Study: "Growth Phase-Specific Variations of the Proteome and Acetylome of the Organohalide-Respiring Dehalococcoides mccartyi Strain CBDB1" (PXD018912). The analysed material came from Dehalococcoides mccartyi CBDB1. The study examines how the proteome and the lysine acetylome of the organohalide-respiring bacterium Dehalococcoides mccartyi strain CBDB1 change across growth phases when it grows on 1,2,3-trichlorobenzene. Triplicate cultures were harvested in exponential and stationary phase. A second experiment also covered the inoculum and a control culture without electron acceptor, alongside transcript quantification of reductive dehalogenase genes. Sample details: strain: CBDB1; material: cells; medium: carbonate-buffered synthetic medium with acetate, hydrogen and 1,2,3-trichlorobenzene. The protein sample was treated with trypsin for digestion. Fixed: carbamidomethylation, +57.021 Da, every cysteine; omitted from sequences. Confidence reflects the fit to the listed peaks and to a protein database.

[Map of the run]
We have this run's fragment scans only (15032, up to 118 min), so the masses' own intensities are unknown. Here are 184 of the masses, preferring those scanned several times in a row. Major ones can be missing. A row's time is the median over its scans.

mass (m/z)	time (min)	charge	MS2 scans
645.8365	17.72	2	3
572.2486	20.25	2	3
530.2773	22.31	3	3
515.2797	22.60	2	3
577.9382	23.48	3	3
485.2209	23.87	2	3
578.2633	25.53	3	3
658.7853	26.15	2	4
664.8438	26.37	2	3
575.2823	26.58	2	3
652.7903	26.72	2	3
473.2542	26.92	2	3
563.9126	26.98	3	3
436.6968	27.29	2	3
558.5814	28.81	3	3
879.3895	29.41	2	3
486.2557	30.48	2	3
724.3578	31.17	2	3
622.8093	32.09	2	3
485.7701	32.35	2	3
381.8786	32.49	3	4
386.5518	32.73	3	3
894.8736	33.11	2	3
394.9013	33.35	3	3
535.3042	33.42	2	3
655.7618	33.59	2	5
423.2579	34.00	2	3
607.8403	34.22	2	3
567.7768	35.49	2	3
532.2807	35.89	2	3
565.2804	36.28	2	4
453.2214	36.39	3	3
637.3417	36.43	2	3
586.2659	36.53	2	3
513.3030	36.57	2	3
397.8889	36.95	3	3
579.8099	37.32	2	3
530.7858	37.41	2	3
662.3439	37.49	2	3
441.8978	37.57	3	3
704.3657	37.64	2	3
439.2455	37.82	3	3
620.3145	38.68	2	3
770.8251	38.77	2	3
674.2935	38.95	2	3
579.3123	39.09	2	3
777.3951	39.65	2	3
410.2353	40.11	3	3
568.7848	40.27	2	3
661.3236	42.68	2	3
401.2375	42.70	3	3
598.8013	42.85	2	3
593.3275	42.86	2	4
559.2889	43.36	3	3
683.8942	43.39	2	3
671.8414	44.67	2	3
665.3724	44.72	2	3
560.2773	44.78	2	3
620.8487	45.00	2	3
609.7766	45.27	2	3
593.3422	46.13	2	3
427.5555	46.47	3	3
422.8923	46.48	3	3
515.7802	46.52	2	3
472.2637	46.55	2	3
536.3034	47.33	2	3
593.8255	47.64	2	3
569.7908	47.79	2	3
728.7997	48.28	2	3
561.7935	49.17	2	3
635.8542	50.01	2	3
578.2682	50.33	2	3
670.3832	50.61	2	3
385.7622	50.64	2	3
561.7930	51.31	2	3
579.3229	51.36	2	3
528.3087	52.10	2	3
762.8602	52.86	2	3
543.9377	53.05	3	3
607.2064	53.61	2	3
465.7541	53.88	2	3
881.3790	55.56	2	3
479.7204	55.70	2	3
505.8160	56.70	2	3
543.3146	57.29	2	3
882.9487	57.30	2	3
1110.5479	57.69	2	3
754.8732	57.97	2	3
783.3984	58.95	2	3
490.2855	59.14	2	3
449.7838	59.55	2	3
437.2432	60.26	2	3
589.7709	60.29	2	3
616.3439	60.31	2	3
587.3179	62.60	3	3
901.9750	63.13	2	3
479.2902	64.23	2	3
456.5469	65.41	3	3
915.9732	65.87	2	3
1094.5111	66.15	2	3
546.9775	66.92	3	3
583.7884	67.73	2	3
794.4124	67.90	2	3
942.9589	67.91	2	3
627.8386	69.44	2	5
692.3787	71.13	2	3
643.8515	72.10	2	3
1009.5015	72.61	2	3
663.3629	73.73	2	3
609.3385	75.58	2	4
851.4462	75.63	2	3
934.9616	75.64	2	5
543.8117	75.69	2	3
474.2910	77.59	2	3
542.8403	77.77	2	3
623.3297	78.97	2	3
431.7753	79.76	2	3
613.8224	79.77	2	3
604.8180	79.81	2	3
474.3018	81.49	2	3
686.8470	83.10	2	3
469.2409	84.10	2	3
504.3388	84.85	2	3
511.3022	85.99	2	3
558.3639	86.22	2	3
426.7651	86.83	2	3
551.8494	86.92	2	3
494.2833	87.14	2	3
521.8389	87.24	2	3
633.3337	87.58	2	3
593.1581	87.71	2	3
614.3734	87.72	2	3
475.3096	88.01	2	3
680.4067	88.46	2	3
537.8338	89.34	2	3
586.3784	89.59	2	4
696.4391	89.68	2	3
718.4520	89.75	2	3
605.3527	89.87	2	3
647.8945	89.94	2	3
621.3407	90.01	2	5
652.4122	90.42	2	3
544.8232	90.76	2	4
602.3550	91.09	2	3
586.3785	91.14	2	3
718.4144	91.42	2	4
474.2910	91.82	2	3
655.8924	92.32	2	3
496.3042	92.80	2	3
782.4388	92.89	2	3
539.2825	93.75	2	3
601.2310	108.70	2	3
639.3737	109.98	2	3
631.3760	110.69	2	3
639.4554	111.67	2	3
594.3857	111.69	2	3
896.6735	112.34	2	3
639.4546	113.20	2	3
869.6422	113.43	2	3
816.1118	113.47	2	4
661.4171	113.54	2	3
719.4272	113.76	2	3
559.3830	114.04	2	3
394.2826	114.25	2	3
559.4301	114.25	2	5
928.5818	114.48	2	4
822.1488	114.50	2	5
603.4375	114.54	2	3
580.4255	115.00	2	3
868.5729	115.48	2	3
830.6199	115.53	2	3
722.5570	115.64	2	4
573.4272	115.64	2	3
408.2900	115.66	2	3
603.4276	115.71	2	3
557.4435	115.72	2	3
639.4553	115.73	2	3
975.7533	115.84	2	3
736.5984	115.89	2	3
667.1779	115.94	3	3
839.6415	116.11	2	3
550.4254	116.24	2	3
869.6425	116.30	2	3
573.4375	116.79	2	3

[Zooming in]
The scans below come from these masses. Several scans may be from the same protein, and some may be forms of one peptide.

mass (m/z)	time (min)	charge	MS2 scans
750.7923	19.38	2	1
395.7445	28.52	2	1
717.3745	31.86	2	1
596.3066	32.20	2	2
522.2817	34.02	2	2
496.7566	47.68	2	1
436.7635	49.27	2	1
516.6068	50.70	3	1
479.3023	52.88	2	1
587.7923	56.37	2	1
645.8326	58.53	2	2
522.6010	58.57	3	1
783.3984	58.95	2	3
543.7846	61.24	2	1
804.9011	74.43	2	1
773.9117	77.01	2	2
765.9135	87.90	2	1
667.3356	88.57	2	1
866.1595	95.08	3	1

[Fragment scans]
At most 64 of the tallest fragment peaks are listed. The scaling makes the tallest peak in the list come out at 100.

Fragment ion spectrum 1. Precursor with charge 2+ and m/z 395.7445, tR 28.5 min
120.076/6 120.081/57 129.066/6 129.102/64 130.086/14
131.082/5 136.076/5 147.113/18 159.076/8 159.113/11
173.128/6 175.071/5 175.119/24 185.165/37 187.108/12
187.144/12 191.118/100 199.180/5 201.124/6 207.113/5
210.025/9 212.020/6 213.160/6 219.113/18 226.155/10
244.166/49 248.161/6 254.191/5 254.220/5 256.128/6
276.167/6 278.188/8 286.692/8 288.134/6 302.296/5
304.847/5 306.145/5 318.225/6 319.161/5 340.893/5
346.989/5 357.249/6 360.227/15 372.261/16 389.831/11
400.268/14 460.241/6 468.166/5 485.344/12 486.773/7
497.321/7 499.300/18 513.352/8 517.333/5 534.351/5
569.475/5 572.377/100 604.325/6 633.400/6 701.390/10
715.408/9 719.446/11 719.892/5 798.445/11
Possible sequences:
1. AFSLKPK (confidence 0.99)
Fragment ions: 120.081 imm F | 129.102 y1-H2O+ | 130.086 y1-NH3+ | 147.113 y1+ | 173.128 int. SL-CO | 191.118 a2+ | 201.124 int. SL | 219.113 b2+ | 226.155 y2-H2O+ | 244.166 y2+ | 286.692 y5++ | 288.134 b3-H2O+ | 306.145 b3+ | 360.227 y6++ | 372.261 y3+ | 485.344 y4+ | 572.377 y5+ | 719.446 y6+

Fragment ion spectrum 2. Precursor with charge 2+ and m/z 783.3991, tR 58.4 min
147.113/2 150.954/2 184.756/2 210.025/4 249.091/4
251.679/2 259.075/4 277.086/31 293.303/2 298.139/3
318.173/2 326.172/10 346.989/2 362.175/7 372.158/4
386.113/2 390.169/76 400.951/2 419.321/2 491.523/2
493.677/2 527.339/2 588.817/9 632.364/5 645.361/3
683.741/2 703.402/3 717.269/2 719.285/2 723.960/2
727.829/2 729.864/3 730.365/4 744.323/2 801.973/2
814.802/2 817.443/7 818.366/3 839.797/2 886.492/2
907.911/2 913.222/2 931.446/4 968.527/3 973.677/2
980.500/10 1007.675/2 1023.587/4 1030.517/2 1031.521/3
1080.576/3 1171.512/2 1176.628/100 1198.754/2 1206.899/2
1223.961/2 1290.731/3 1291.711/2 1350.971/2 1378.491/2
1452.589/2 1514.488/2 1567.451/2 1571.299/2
Possible sequences:
1. M(+15.99)EIPVYNASGEIVK (confidence 0.99)
Fragment ions: 147.113 y1+ | 249.091 a2+ | 259.075 b2-H2O+ | 277.086 b2+ | 326.172 b3-CH4SO+ | 362.175 a3+ | 372.158 b3-H2O+ | 390.169 b3+ | 588.817 y11++ | 632.364 y6+ | 645.361 y12++ | 703.402 y7+ | 817.443 y8+ | 980.500 y9+ | 1176.628 y11+

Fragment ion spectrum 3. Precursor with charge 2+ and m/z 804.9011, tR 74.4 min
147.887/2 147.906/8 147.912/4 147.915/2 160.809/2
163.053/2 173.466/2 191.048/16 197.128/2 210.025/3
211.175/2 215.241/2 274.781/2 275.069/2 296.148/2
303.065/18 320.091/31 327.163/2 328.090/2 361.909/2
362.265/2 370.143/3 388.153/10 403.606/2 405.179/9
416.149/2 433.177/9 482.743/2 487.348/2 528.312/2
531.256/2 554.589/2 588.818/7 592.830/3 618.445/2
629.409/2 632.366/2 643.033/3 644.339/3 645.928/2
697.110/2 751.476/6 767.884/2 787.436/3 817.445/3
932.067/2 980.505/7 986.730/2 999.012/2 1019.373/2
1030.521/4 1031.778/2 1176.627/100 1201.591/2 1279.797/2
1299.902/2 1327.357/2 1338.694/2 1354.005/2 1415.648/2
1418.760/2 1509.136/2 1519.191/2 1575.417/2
Possible sequences:
1. (+43.01)-M(+15.99)EIPVYNASGEIVK (confidence 0.40)
Fragment ions: 163.053 a1+ | 191.048 b1+ | 197.128 int. PV | 320.091 b2+ | 405.179 a3+ | 433.177 b3+ | 588.818 y11++ | 632.366 y6+ | 817.445 y8+ | 980.505 y9+ | 1176.627 y11+ | 1418.760 y13+

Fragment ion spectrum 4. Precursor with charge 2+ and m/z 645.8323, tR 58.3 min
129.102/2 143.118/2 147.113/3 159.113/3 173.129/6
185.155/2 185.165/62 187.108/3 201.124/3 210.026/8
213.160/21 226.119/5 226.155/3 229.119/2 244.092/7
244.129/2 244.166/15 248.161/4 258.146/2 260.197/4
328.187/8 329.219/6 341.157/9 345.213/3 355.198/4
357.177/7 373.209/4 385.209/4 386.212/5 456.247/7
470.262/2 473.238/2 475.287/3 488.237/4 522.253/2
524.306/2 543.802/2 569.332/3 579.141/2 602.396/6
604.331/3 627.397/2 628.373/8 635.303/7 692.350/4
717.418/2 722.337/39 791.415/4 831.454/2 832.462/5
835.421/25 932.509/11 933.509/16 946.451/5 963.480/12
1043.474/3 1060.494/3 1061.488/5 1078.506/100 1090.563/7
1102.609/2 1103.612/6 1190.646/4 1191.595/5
Possible sequences:
1. VIDQLSFDEPK (confidence 0.99)
Fragment ions: 129.102 y1-H2O+ | 147.113 y1+ | 173.129 int. LS-CO | 185.165 a2+ | 201.124 int. LS | 213.160 b2+ | 226.155 y2-H2O+ | 229.119 int. ID | 244.092 int. DQ | 244.166 y2+ | 328.187 b3+ | 355.198 y3-H2O+ | 357.177 int. IDQ | 373.209 y3+ | 456.247 b4+ | 470.262 int. IDQL | 473.238 y8-H2O++ | 488.237 y4+ | 569.332 b5+ | 635.303 y5+ | 722.337 y6+ | 835.421 y7+ | 946.451 y8-NH3+ | 963.480 y8+ | 1060.494 y9-H2O+ | 1061.488 y9-NH3+ | 1078.506 y9+ | 1191.595 y10+

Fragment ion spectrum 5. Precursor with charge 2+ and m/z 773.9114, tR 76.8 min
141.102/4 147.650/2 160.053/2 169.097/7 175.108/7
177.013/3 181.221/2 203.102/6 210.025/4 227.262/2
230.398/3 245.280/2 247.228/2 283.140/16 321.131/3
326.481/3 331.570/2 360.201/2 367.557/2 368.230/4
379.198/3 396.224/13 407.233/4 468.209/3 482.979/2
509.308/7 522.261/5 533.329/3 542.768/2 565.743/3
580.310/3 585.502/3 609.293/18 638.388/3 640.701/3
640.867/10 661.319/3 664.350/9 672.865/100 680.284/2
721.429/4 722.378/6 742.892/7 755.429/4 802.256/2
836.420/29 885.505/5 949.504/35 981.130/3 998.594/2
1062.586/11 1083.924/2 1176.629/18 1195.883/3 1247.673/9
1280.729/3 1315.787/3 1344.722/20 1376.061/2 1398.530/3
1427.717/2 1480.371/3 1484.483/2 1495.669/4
Possible sequences:
1. TTPANLLNISDM(+15.99)LK (confidence 0.99)
Fragment ions: 141.102 int. PA-CO | 169.097 int. PA | 175.108 a2+ | 203.102 b2+ | 283.140 int. PAN | 396.224 int. PANL | 407.233 y3+ | 468.209 b5-NH3+ | 509.308 int. PANLL | 522.261 y4+ | 580.310 b6-H2O+ | 609.293 y5+ | 640.867 y12-CH4SO++ | 664.350 y12-NH3++ | 672.865 y12++ | 722.378 y6+ | 836.420 y7+ | 885.505 y8-CH4SO+ | 949.504 y8+ | 998.594 y9-CH4SO+ | 1062.586 y9+ | 1176.629 y10+ | 1247.673 y11+ | 1280.729 y12-CH4SO+ | 1344.722 y12+

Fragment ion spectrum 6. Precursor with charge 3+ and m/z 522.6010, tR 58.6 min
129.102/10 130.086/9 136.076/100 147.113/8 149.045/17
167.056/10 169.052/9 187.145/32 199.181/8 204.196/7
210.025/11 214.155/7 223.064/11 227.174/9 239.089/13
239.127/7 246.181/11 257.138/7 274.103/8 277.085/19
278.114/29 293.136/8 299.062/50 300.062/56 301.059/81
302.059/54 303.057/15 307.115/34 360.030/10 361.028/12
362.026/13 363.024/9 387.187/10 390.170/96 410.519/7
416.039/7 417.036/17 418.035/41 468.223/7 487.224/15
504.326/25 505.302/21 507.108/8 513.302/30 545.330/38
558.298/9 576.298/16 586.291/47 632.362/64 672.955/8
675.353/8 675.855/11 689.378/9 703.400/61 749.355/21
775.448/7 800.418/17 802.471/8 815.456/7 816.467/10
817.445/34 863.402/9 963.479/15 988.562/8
The same neutral mass as scan 2, at another charge and at about the same time. Recurring here: scan 2's b2+, b3+, y1+, y6+, y7+ and y8+.
Possible sequences:
1. M(+15.99)EIPVYNASGEIVK (confidence 0.99)
Fragment ions: 129.102 y1-H2O+ | 130.086 y1-NH3+ | 136.076 imm Y | 147.113 y1+ | 246.181 y2+ | 274.103 int. SGE | 277.085 b2+ | 278.114 int. YN | 387.187 int. SGEI | 390.170 b3+ | 487.224 b4+ | 545.330 y5+ | 558.298 a5+ | 586.291 b5+ | 632.362 y6+ | 703.400 y7+ | 749.355 b6+ | 800.418 y8-NH3+ | 817.445 y8+ | 863.402 b7+ | 963.479 y9-NH3+

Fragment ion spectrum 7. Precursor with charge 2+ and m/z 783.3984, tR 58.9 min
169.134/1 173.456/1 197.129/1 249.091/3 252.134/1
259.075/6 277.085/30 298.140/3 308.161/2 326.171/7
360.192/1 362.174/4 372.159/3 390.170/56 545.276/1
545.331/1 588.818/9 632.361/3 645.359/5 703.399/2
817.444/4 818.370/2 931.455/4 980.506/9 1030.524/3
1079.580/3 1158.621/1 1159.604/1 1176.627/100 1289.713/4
Same neutral mass as scan 6, in a different charge state and at about the same time. Shared peaks include that scan's b2+, b3+, y5+, y6+, y7+ and y8+.
Possible sequences:
1. M(+15.99)EIPVYNASGEIVK (confidence 0.99)
Fragment ions: 169.134 int. PV-CO | 197.129 int. PV | 249.091 a2+ | 259.075 b2-H2O+ | 277.085 b2+ | 326.171 b3-CH4SO+ | 360.192 int. PVY | 362.174 a3+ | 372.159 b3-H2O+ | 390.170 b3+ | 545.276 int. PVYNA | 545.331 y5+ | 588.818 y11++ | 632.361 y6+ | 645.359 y12++ | 703.399 y7+ | 817.444 y8+ | 980.506 y9+ | 1079.580 y10+ | 1158.621 y11-H2O+ | 1159.604 y11-NH3+ | 1176.627 y11+ | 1289.713 y12+

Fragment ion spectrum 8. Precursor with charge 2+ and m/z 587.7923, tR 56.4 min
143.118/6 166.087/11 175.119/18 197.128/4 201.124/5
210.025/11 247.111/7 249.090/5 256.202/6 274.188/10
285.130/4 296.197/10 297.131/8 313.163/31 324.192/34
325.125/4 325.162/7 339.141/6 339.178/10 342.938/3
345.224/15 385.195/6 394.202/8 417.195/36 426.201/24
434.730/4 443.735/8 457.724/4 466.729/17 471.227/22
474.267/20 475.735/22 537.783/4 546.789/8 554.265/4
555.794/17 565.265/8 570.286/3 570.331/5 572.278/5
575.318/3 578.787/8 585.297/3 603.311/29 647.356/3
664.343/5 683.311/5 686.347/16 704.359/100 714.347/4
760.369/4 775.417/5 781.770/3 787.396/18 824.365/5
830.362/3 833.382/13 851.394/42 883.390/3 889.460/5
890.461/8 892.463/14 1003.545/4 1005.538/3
Possible sequences:
1. (-17.03)-QLVM(+15.99)TEEAVR (confidence 0.99)
Fragment ions: 175.119 y1+ | 197.128 a2+ | 247.111 int. VM(+15.99) | 249.090 int. M(+15.99)T | 274.188 y2+ | 296.197 a3+ | 324.192 b3+ | 345.224 y3+ | 394.202 y7-CH4SO++ | 417.195 y7-H2O++ | 426.201 y7++ | 443.735 y8-CH4SO++ | 466.729 y8-H2O++ | 471.227 b4+ | 474.267 y4+ | 475.735 y8++ | 554.265 b5-H2O+ | 555.794 parent-CH4SO++ | 572.278 b5+ | 578.787 parent-H2O++ | 585.297 y5-H2O+ | 603.311 y5+ | 683.311 b6-H2O+ | 686.347 y6-H2O+ | 704.359 y6+ | 787.396 y7-CH4SO+ | 830.362 b7+ | 833.382 y7-H2O+ | 851.394 y7+ | 883.390 b8-H2O+

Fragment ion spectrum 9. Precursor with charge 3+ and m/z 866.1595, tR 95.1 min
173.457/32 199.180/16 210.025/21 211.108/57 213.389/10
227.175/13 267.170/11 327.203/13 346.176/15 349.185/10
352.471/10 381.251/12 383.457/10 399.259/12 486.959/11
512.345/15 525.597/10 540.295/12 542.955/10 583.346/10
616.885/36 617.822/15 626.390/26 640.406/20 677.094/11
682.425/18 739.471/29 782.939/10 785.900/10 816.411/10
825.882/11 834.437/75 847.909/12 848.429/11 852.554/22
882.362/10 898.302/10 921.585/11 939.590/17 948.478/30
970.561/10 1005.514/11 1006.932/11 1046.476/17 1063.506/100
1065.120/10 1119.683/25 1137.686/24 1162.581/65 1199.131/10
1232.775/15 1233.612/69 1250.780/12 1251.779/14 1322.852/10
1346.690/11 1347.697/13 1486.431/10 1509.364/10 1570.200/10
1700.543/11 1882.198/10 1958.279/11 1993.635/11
Possible sequences:
1. ILTALQVISPTLIAVDNPDTNFIK (confidence 0.99)
Fragment ions: 199.180 a2+ | 227.175 b2+ | 381.251 b4-H2O+ | 399.259 b4+ | 512.345 b5+ | 640.406 b6+ | 739.471 b7+ | 834.437 y7+ | 852.554 b8+ | 921.585 b9-H2O+ | 939.590 b9+ | 948.478 y8+ | 1046.476 y9-NH3+ | 1063.506 y9+ | 1119.683 b11-H2O+ | 1137.686 b11+ | 1162.581 y10+ | 1232.775 b12-H2O+ | 1233.612 y11+ | 1250.780 b12+ | 1251.779 b12+ iso1 | 1346.690 y12+ | 1347.697 y12+ iso1

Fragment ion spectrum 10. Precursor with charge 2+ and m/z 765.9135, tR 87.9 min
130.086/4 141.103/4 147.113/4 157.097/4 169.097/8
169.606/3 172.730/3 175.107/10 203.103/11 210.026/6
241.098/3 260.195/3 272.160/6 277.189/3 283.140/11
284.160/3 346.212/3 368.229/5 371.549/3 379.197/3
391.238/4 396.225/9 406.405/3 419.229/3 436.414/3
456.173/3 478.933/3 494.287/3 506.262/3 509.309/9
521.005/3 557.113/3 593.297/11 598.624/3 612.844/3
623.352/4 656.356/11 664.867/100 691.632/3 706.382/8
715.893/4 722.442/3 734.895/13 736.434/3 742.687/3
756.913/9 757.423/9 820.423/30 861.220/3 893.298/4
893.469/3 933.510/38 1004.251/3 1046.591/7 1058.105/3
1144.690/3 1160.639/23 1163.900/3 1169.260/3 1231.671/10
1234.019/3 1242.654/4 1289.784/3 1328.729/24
Against scan 5, this peptide measures about 16.00 Da lighter. Recurring here: that scan's b2+. Moved by the same mass: that scan's y3+ to 391.238, y4+ to 506.262, y5+ to 593.297, y6+ to 706.382, y7+ to 820.423.
Possible sequences:
1. TTPANLLNISDMLK (confidence 0.99)
Fragment ions: 130.086 y1-NH3+ | 141.103 int. PA-CO | 147.113 y1+ | 169.097 int. PA | 175.107 a2+ | 203.103 b2+ | 260.195 y2+ | 272.160 a3+ | 283.140 int. PAN | 391.238 y3+ | 396.225 int. PANL | 506.262 y4+ | 509.309 int. PANLL | 593.297 y5+ | 623.352 int. PANLLN | 656.356 y12-NH3++ | 664.867 y12++ | 706.382 y6+ | 756.913 parent-H2O++ | 820.423 y7+ | 933.510 y8+ | 1046.591 y9+ | 1160.639 y10+ | 1231.671 y11+ | 1328.729 y12+

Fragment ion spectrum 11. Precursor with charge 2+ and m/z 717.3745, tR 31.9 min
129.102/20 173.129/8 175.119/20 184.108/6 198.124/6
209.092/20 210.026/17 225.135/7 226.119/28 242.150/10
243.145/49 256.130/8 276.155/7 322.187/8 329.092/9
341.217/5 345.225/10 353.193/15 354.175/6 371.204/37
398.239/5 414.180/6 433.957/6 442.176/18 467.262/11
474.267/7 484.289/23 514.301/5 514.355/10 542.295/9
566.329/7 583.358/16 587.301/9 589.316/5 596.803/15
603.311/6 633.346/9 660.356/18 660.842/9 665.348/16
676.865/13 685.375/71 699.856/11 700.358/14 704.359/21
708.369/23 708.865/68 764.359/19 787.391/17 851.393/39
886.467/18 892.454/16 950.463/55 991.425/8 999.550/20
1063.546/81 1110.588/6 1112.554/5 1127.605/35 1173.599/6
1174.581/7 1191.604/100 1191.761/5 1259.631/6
Compared with scan 8, the neutral mass is about 259.16 Da heavier. Shared peaks include that scan's y1+, y3+, y4+, y5+, y6+ and y7+. Moved by the same mass: that scan's b3+ to 583.358 (b5+ here).
Possible sequences:
1. NKQLVM(+15.99)TEEAVR (confidence 0.99)
Fragment ions: 175.119 y1+ | 225.135 b2-H2O+ | 226.119 b2-NH3+ | 242.150 int. QL | 243.145 b2+ | 341.217 int. QLV | 345.225 y3+ | 353.193 b3-H2O+ | 354.175 b3-NH3+ | 371.204 b3+ | 467.262 b4-NH3+ | 474.267 y4+ | 484.289 b4+ | 566.329 b5-NH3+ | 583.358 b5+ | 587.301 y10-H2O++ | 603.311 y5+ | 660.356 y11++ | 685.375 parent-CH4SO++ | 704.359 y6+ | 708.369 parent-H2O++ | 708.865 parent-NH3++ | 787.391 y7-CH4SO+ | 851.393 y7+ | 886.467 y8-CH4SO+ | 950.463 y8+ | 999.550 y9-CH4SO+ | 1063.546 y9+ | 1127.605 y10-CH4SO+ | 1173.599 y10-H2O+ | 1174.581 y10-NH3+ | 1191.604 y10+ | 1259.631 b11+

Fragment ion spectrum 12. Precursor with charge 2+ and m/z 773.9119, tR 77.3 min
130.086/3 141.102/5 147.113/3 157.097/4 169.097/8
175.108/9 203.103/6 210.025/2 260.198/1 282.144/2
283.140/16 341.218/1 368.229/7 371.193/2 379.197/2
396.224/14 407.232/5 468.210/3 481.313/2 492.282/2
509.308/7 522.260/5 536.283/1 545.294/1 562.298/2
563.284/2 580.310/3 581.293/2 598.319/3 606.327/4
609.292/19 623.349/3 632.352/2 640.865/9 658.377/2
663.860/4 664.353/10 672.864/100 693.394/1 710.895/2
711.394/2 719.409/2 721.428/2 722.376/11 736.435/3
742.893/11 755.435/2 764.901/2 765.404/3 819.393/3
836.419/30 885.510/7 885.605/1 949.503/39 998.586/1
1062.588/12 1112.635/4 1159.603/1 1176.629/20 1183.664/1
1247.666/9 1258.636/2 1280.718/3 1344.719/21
Same precursor as scan 5. The peaks in common include that scan's y6+, y7+, y8+, y9+, y10+, y11+, y12+ and y12++.
Possible sequences:
1. TTPANLLNISDM(+15.99)LK (confidence 0.99)
Fragment ions: 130.086 y1-NH3+ | 141.102 int. PA-CO | 147.113 y1+ | 169.097 int. PA | 175.108 a2+ | 203.103 b2+ | 260.198 y2+ | 282.144 b3-H2O+ | 283.140 int. PAN | 341.218 int. NLL | 371.193 b4+ | 396.224 int. PANL | 407.232 y3+ | 468.210 b5-NH3+ | 509.308 int. PANLL | 522.260 y4+ | 545.294 y5-CH4SO+ | 580.310 b6-H2O+ | 581.293 b6-NH3+ | 598.319 b6+ | 609.292 y5+ | 623.349 int. PANLLN | 640.865 y12-CH4SO++ | 658.377 y6-CH4SO+ | 663.860 y12-H2O++ | 664.353 y12-NH3++ | 672.864 y12++ | 693.394 b7-H2O+ | 722.376 y6+ | 764.901 parent-H2O++ | 765.404 parent-NH3++ | 819.393 y7-NH3+ | 836.419 y7+ | 885.510 y8-CH4SO+ | 949.503 y8+ | 998.586 y9-CH4SO+ | 1062.588 y9+ | 1112.635 y10-CH4SO+ | 1159.603 y10-NH3+ | 1176.629 y10+ | 1183.664 y11-CH4SO+ | 1247.666 y11+ | 1280.718 y12-CH4SO+ | 1344.719 y12+

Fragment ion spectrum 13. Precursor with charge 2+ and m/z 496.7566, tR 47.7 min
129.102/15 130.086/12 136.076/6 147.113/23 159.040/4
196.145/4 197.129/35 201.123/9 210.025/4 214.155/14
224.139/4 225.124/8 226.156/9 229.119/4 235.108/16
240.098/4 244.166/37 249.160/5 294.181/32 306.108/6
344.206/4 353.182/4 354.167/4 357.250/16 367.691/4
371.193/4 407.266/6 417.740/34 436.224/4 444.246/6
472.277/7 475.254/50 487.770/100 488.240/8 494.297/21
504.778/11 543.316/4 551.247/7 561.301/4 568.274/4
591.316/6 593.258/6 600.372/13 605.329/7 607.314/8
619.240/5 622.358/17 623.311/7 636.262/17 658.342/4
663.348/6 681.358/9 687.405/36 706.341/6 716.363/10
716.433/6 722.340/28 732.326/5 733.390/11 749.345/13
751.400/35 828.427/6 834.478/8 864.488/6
Possible sequences:
1. (+43.01)-DFSKDLPK (confidence 0.85)
Fragment ions: 129.102 y1-H2O+ | 130.086 y1-NH3+ | 147.113 y1+ | 159.040 b1+ | 226.156 y2-H2O+ | 244.166 y2+ | 306.108 b2+ | 344.206 y6++ | 357.250 y3+ | 417.740 y7++ | 444.246 int. SKDL | 472.277 y4+ | 488.240 parent-NH3++ | 600.372 y5+ | 619.240 b5-NH3+ | 636.262 b5+ | 687.405 y6+ | 732.326 b6-NH3+ | 749.345 b6+ | 834.478 y7+

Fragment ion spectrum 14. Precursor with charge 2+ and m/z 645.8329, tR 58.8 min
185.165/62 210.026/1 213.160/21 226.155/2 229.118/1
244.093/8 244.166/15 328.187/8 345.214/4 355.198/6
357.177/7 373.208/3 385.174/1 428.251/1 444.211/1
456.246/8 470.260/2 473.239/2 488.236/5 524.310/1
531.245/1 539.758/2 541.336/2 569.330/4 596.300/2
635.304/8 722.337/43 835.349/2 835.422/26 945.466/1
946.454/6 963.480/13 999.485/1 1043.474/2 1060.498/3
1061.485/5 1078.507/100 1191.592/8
Same precursor as scan 4. Recurring here: that scan's y3+, y4+, y5+, y6+, y7+, y8+, y9+ and y10+.
Possible sequences:
1. VIDQLSFDEPK (confidence 0.99)
Fragment ions: 185.165 a2+ | 213.160 b2+ | 226.155 y2-H2O+ | 229.118 int. ID | 244.093 int. DQ | 244.166 y2+ | 328.187 b3+ | 355.198 y3-H2O+ | 357.177 int. IDQ | 373.208 y3+ | 428.251 a4+ | 444.211 int. DQLS | 456.246 b4+ | 470.260 int. IDQL | 473.239 y8-H2O++ | 488.236 y4+ | 531.245 y9-NH3++ | 539.758 y9++ | 541.336 a5+ | 569.330 b5+ | 596.300 y10++ | 635.304 y5+ | 722.337 y6+ | 835.422 y7+ | 945.466 y8-H2O+ | 946.454 y8-NH3+ | 963.480 y8+ | 1060.498 y9-H2O+ | 1061.485 y9-NH3+ | 1078.507 y9+ | 1191.592 y10+

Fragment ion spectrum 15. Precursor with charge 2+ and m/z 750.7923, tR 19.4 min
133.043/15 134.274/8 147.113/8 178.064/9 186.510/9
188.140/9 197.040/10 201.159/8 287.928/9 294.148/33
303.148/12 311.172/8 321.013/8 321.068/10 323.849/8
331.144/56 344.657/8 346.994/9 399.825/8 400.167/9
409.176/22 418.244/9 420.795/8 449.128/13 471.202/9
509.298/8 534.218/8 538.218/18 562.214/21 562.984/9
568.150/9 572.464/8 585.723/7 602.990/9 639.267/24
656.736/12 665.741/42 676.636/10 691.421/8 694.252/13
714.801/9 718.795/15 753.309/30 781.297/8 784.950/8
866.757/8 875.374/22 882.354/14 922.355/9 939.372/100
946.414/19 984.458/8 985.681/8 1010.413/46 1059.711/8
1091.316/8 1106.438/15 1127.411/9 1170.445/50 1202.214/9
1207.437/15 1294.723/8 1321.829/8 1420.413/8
Possible sequences:
1. LGCCAGENTEDM(+15.99)K (confidence 0.99)
Fragment ions: 133.043 imm C(cam) | 147.113 y1+ | 294.148 y2+ | 303.148 a3+ | 321.068 int. CC | 331.144 b3+ | 409.176 y3+ | 449.128 int. GCCA | 534.218 a5+ | 538.218 y4+ | 562.214 b5+ | 585.723 y10++ | 639.267 y5+ | 656.736 y11-H2O++ | 665.741 y11++ | 694.252 y12++ | 718.795 parent-CH4SO++ | 753.309 y6+ | 875.374 y8-CH4SO+ | 882.354 y7+ | 922.355 y8-NH3+ | 939.372 y8+ | 946.414 y9-CH4SO+ | 1010.413 y9+ | 1106.438 y10-CH4SO+ | 1170.445 y10+ | 1207.437 b11+

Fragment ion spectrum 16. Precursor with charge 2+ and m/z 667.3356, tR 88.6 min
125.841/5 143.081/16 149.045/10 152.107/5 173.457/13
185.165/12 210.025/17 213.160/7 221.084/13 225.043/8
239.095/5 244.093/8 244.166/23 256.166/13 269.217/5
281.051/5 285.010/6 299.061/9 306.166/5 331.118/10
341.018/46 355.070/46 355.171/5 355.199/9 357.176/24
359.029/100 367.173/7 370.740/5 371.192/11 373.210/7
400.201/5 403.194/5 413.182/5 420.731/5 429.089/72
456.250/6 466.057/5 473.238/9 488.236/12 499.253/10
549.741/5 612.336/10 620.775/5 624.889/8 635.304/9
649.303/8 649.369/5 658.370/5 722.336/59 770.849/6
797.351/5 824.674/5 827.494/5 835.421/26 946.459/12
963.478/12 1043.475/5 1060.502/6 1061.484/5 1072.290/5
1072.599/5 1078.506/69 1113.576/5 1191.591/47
Against scan 14, the neutral mass is about 43.01 Da heavier. Shared peaks include that scan's y3+, y4+, y5+, y6+, y7+, y8+, y9+ and y10+. Shifted by that mass: scan 14's b2+ to 256.166, b3+ to 371.192, b4+ to 499.253, b5+ to 612.336.
Possible sequences:
1. (+43.01)-VIDQLSFDEPK (confidence 0.55)
Fragment ions: 143.081 b1+ | 244.166 y2+ | 256.166 b2+ | 355.199 y3-H2O+ | 357.176 int. IDQ | 371.192 b3+ | 373.210 y3+ | 473.238 y8-H2O++ | 488.236 y4+ | 499.253 b4+ | 612.336 b5+ | 635.304 y5+ | 722.336 y6+ | 835.421 y7+ | 946.459 y8-NH3+ | 963.478 y8+ | 1060.502 y9-H2O+ | 1061.484 y9-NH3+ | 1078.506 y9+ | 1191.591 y10+

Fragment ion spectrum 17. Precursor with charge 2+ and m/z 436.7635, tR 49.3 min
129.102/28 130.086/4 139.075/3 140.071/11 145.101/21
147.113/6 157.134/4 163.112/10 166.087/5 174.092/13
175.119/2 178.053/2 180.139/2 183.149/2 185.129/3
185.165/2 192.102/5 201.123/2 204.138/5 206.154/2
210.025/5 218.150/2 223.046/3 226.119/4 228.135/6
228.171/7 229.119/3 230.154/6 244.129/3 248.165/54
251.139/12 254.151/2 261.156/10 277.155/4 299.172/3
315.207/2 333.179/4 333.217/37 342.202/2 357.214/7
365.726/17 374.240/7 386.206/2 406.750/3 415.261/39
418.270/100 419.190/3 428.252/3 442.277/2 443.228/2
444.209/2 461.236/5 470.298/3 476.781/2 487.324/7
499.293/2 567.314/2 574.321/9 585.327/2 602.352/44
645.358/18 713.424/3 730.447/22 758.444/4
Possible sequences:
1. (+43.01)-VKDILNK (confidence 0.90)
Fragment ions: 129.102 y1-H2O+ | 130.086 y1-NH3+ | 147.113 y1+ | 244.129 y2-NH3+ | 254.151 b2-NH3+ | 261.156 y2+ | 342.202 int. DIL | 357.214 y3-NH3+ | 365.726 y6++ | 374.240 y3+ | 386.206 b3+ | 428.252 parent-NH3++ | 470.298 y4-NH3+ | 487.324 y4+ | 499.293 b4+ | 585.327 y5-NH3+ | 602.352 y5+ | 713.424 y6-NH3+ | 730.447 y6+

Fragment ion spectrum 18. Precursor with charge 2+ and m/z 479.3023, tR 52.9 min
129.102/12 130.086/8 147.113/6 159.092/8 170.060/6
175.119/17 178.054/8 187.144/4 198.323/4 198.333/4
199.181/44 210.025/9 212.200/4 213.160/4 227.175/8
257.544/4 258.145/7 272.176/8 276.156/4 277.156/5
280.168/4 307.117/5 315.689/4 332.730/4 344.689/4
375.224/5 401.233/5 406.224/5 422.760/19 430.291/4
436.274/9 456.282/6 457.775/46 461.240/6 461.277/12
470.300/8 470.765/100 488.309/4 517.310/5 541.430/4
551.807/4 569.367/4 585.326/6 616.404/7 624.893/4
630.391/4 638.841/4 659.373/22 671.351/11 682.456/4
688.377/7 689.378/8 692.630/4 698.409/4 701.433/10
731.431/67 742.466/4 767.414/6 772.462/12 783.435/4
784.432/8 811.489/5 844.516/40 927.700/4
Possible sequences:
1. ILDKLVEK (confidence 0.99)
Fragment ions: 129.102 y1-H2O+ | 130.086 y1-NH3+ | 147.113 y1+ | 199.181 a2+ | 227.175 b2+ | 258.145 y2-H2O+ | 276.156 y2+ | 375.224 y3+ | 422.760 y7++ | 456.282 int. DKLV | 470.300 b4+ | 488.309 y4+ | 616.404 y5+ | 682.456 b6+ | 731.431 y6+ | 811.489 b7+ | 844.516 y7+

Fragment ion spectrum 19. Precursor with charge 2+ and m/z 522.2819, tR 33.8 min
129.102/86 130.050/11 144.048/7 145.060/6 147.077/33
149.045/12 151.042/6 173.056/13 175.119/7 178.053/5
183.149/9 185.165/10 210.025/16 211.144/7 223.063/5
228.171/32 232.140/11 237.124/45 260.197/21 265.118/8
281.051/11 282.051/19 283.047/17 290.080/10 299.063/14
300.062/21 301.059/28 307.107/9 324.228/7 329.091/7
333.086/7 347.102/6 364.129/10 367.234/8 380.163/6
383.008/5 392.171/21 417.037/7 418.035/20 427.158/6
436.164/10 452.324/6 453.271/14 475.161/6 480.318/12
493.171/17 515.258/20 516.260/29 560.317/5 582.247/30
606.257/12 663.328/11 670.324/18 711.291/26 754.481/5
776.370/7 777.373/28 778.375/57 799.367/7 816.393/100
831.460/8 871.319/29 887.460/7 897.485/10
Possible sequences:
1. VKPLIEGCQ (confidence 0.99)
Fragment ions: 130.050 y1-NH3+ | 147.077 y1+ | 211.144 b2-NH3+ | 228.171 b2+ | 290.080 y2-NH3+ | 307.107 y2+ | 324.228 int. PLI | 347.102 y3-NH3+ | 364.129 y3+ | 452.324 int. KPLI | 453.271 int. PLIE | 475.161 y4-H2O+ | 493.171 y4+ | 606.257 y5+ | 670.324 int. PLIEGC | 799.367 y7-NH3+ | 816.393 y7+ | 897.485 b8+

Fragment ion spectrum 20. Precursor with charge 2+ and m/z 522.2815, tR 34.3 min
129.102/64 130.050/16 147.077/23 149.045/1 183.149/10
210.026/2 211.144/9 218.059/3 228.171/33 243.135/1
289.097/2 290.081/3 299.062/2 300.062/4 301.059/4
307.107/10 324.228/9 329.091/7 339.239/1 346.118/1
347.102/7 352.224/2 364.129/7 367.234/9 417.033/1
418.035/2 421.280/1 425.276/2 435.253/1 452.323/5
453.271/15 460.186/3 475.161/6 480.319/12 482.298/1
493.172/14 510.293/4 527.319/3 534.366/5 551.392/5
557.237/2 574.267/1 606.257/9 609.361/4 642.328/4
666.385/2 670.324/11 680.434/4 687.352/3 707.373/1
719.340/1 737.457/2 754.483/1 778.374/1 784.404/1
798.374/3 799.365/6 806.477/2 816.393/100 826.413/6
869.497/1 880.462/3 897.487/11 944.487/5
The same precursor as scan 19. Shared peaks include that scan's b2+, b8+, y1+, y2+, y3+, y4+, y5+ and y7+.
Possible sequences:
1. VKPLIEGCQ (confidence 0.99)
Fragment ions: 130.050 y1-NH3+ | 147.077 y1+ | 211.144 b2-NH3+ | 218.059 int. GC | 228.171 b2+ | 243.135 int. IE | 289.097 y2-H2O+ | 290.081 y2-NH3+ | 307.107 y2+ | 324.228 int. PLI | 339.239 int. KPL | 346.118 y3-H2O+ | 347.102 y3-NH3+ | 364.129 y3+ | 421.280 b4-NH3+ | 452.323 int. KPLI | 453.271 int. PLIE | 460.186 int. IEGC | 475.161 y4-H2O+ | 493.172 y4+ | 510.293 int. PLIEG | 534.366 b5-NH3+ | 551.392 b5+ | 606.257 y5+ | 670.324 int. PLIEGC | 680.434 b6+ | 719.340 y6+ | 737.457 b7+ | 799.365 y7-NH3+ | 816.393 y7+ | 869.497 a8+ | 880.462 b8-NH3+ | 897.487 b8+ | 944.487 y8+

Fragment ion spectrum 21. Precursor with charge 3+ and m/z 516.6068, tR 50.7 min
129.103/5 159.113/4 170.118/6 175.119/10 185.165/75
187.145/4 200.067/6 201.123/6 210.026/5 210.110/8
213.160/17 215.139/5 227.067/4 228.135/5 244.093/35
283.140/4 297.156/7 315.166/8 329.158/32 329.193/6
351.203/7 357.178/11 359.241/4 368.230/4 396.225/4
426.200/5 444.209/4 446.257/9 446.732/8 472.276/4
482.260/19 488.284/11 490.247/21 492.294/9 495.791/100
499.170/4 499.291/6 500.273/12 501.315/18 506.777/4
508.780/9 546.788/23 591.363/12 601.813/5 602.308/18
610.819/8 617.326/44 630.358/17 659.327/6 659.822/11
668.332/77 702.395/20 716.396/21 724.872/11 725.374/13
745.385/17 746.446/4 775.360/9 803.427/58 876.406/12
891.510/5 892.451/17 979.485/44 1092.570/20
Compared with scan 14, this peptide measures about 257.15 Da heavier. The peaks in common include scan 14's b2+. Shifted by that mass: scan 14's y2+ to 501.315 (y4+ here), y3+ to 630.358 (y5+ here), y4+ to 745.385 (y6+ here), y5+ to 892.451 (y7+ here), y6+ to 979.485 (y8+ here).
Possible sequences:
1. VIDQLSFDEPKTR (confidence 0.99)
Fragment ions: 175.119 y1+ | 185.165 a2+ | 201.123 int. LS | 213.160 b2+ | 244.093 int. DQ | 357.178 int. IDQ | 444.209 int. DQLS | 446.732 y7++ | 490.247 y8++ | 501.315 y4+ | 546.788 y9++ | 601.813 y10-H2O++ | 602.308 y10-NH3++ | 610.819 y10++ | 630.358 y5+ | 659.327 y11-H2O++ | 659.822 y11-NH3++ | 668.332 y11++ | 724.872 y12++ | 725.374 y12++ iso1 | 745.385 y6+ | 803.427 b7+ | 892.451 y7+ | 979.485 y8+ | 1092.570 y9+
Probable second peptide in the scan: GGISVEEALR (2+), giving 228.135 b3+ | 315.166 b4+ | 359.241 y3+ | 488.284 y4+ | 617.326 y5+ | 716.396 y6+

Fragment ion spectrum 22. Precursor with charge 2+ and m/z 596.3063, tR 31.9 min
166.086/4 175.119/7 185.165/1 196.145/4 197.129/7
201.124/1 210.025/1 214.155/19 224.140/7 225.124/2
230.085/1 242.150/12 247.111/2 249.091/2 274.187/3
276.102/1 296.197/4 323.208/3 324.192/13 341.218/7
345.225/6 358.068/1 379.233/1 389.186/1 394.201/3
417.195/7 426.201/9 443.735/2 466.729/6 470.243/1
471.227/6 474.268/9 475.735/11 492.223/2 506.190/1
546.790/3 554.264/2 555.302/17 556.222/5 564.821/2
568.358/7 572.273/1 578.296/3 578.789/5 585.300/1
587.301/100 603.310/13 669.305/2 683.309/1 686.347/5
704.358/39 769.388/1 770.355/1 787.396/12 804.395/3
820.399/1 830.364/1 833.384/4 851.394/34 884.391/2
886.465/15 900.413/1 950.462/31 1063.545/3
Relative to scan 8, this peptide measures about 17.03 Da heavier. Recurring here: scan 8's y2+, y3+, y4+, y5+, y6+, y7+, y7++ and y8++. Shifted by that mass: scan 8's b3+ to 341.218.
Possible sequences:
1. QLVM(+15.99)TEEAVR (confidence 0.99)
Fragment ions: 175.119 y1+ | 214.155 a2+ | 224.140 b2-H2O+ | 225.124 b2-NH3+ | 242.150 b2+ | 247.111 int. VM(+15.99) | 249.091 int. M(+15.99)T | 274.187 y2+ | 323.208 b3-H2O+ | 324.192 b3-NH3+ | 341.218 b3+ | 345.225 y3+ | 394.201 y7-CH4SO++ | 417.195 y7-H2O++ | 426.201 y7++ | 443.735 y8-CH4SO++ | 466.729 y8-H2O++ | 470.243 b4-H2O+ | 471.227 b4-NH3+ | 474.268 y4+ | 475.735 y8++ | 572.273 b5-NH3+ | 585.300 y5-H2O+ | 587.301 parent-H2O++ | 603.310 y5+ | 686.347 y6-H2O+ | 704.358 y6+ | 787.396 y7-CH4SO+ | 830.364 b7-NH3+ | 833.384 y7-H2O+ | 851.394 y7+ | 886.465 y8-CH4SO+ | 900.413 b8-H2O+ | 950.462 y8+ | 1063.545 y9+

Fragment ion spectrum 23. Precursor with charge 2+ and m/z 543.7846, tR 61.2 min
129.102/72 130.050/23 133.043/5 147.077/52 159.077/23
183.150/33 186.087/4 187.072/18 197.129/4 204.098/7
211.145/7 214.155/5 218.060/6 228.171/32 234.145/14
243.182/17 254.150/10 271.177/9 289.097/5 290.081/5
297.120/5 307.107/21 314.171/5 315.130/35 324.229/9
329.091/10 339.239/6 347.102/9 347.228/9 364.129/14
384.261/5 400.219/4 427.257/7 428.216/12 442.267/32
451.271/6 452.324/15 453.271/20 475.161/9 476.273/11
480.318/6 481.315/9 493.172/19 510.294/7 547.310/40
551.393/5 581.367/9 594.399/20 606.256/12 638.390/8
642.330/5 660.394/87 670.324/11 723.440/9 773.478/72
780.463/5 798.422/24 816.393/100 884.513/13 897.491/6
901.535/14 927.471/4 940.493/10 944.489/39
Relative to scan 19, the neutral mass is about 43.01 Da heavier. Shared peaks include that scan's y1+, y2+, y3+, y4+, y5+ and y7+. Shifted by that mass: scan 19's b2+ to 271.177, b8+ to 940.493.
Possible sequences:
1. (+43.01)-VKPLIEGCQ (confidence 0.60)
2. VK(+43.01)PLIEGCQ (confidence 0.25)
Same sequence; the site is what is uncertain.
Fragment ions under the best match: 130.050 y1-NH3+ | 133.043 imm C(cam) | 147.077 y1+ | 243.182 a2+ | 254.150 b2-NH3+ | 271.177 b2+ | 289.097 y2-H2O+ | 290.081 y2-NH3+ | 307.107 y2+ | 324.229 int. PLI | 339.239 int. KPL | 347.102 y3-NH3+ | 364.129 y3+ | 452.324 int. KPLI | 453.271 int. PLIE | 475.161 y4-H2O+ | 481.315 b4+ | 493.172 y4+ | 510.294 int. PLIEG | 594.399 b5+ | 606.256 y5+ | 670.324 int. PLIEGC | 723.440 b6+ | 780.463 b7+ | 816.393 y7+ | 927.471 y8-NH3+ | 940.493 b8+ | 944.489 y8+

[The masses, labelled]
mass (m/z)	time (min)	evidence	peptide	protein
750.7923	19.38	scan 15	LGCCAGENTEDM(+15.99)K	hymA
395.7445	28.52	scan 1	AFSLKPK	hymA
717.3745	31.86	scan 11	NKQLVM(+15.99)TEEAVR	rplD
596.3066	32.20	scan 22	QLVM(+15.99)TEEAVR	rplD
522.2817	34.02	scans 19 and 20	VKPLIEGCQ	hymA
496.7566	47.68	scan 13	(+43.01)-DFSKDLPK	rplD
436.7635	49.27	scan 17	(+43.01)-VKDILNK	hymA
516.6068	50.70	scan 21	VIDQLSFDEPKTR	rplD
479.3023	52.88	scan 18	ILDKLVEK	hymA
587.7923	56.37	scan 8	(-17.03)-QLVM(+15.99)TEEAVR	rplD
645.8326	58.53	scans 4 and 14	VIDQLSFDEPK	rplD
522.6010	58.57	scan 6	M(+15.99)EIPVYNASGEIVK	rplD
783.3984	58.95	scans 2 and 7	M(+15.99)EIPVYNASGEIVK	rplD
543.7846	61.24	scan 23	(+43.01)-VKPLIEGCQ (site uncertain)	hymA
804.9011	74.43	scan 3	(+43.01)-M(+15.99)EIPVYNASGEIVK (only a guess)	rplD, if the peptide is right
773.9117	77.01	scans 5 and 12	TTPANLLNISDM(+15.99)LK	rplD
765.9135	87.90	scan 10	TTPANLLNISDMLK	rplD
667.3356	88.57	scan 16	(+43.01)-VIDQLSFDEPK (uncertain)	rplD, if the peptide is right
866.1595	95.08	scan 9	ILTALQVISPTLIAVDNPDTNFIK	rplD

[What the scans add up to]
- Scans 1, 15, 17, 18, 19, 20 and 23: 5 peptides of [Fe] hydrogenase, HymA subunit (hymA, A0A916KM84). These scans cover residues 13-19, 69-75, 96-116 and 149-157 of its 157 residues.
- Scans 2, 4, 5, 6, 7, 8, 9, 10, 11, 12, 13, 14, 21 and 22: 8 peptides of Large ribosomal subunit protein uL4 (rplD, Q3ZZM3). These scans cover residues 1-14, 95-102, 124-136, 141-164 and 174-199 of its 210 residues. Scans 3 and 16 may belong here too.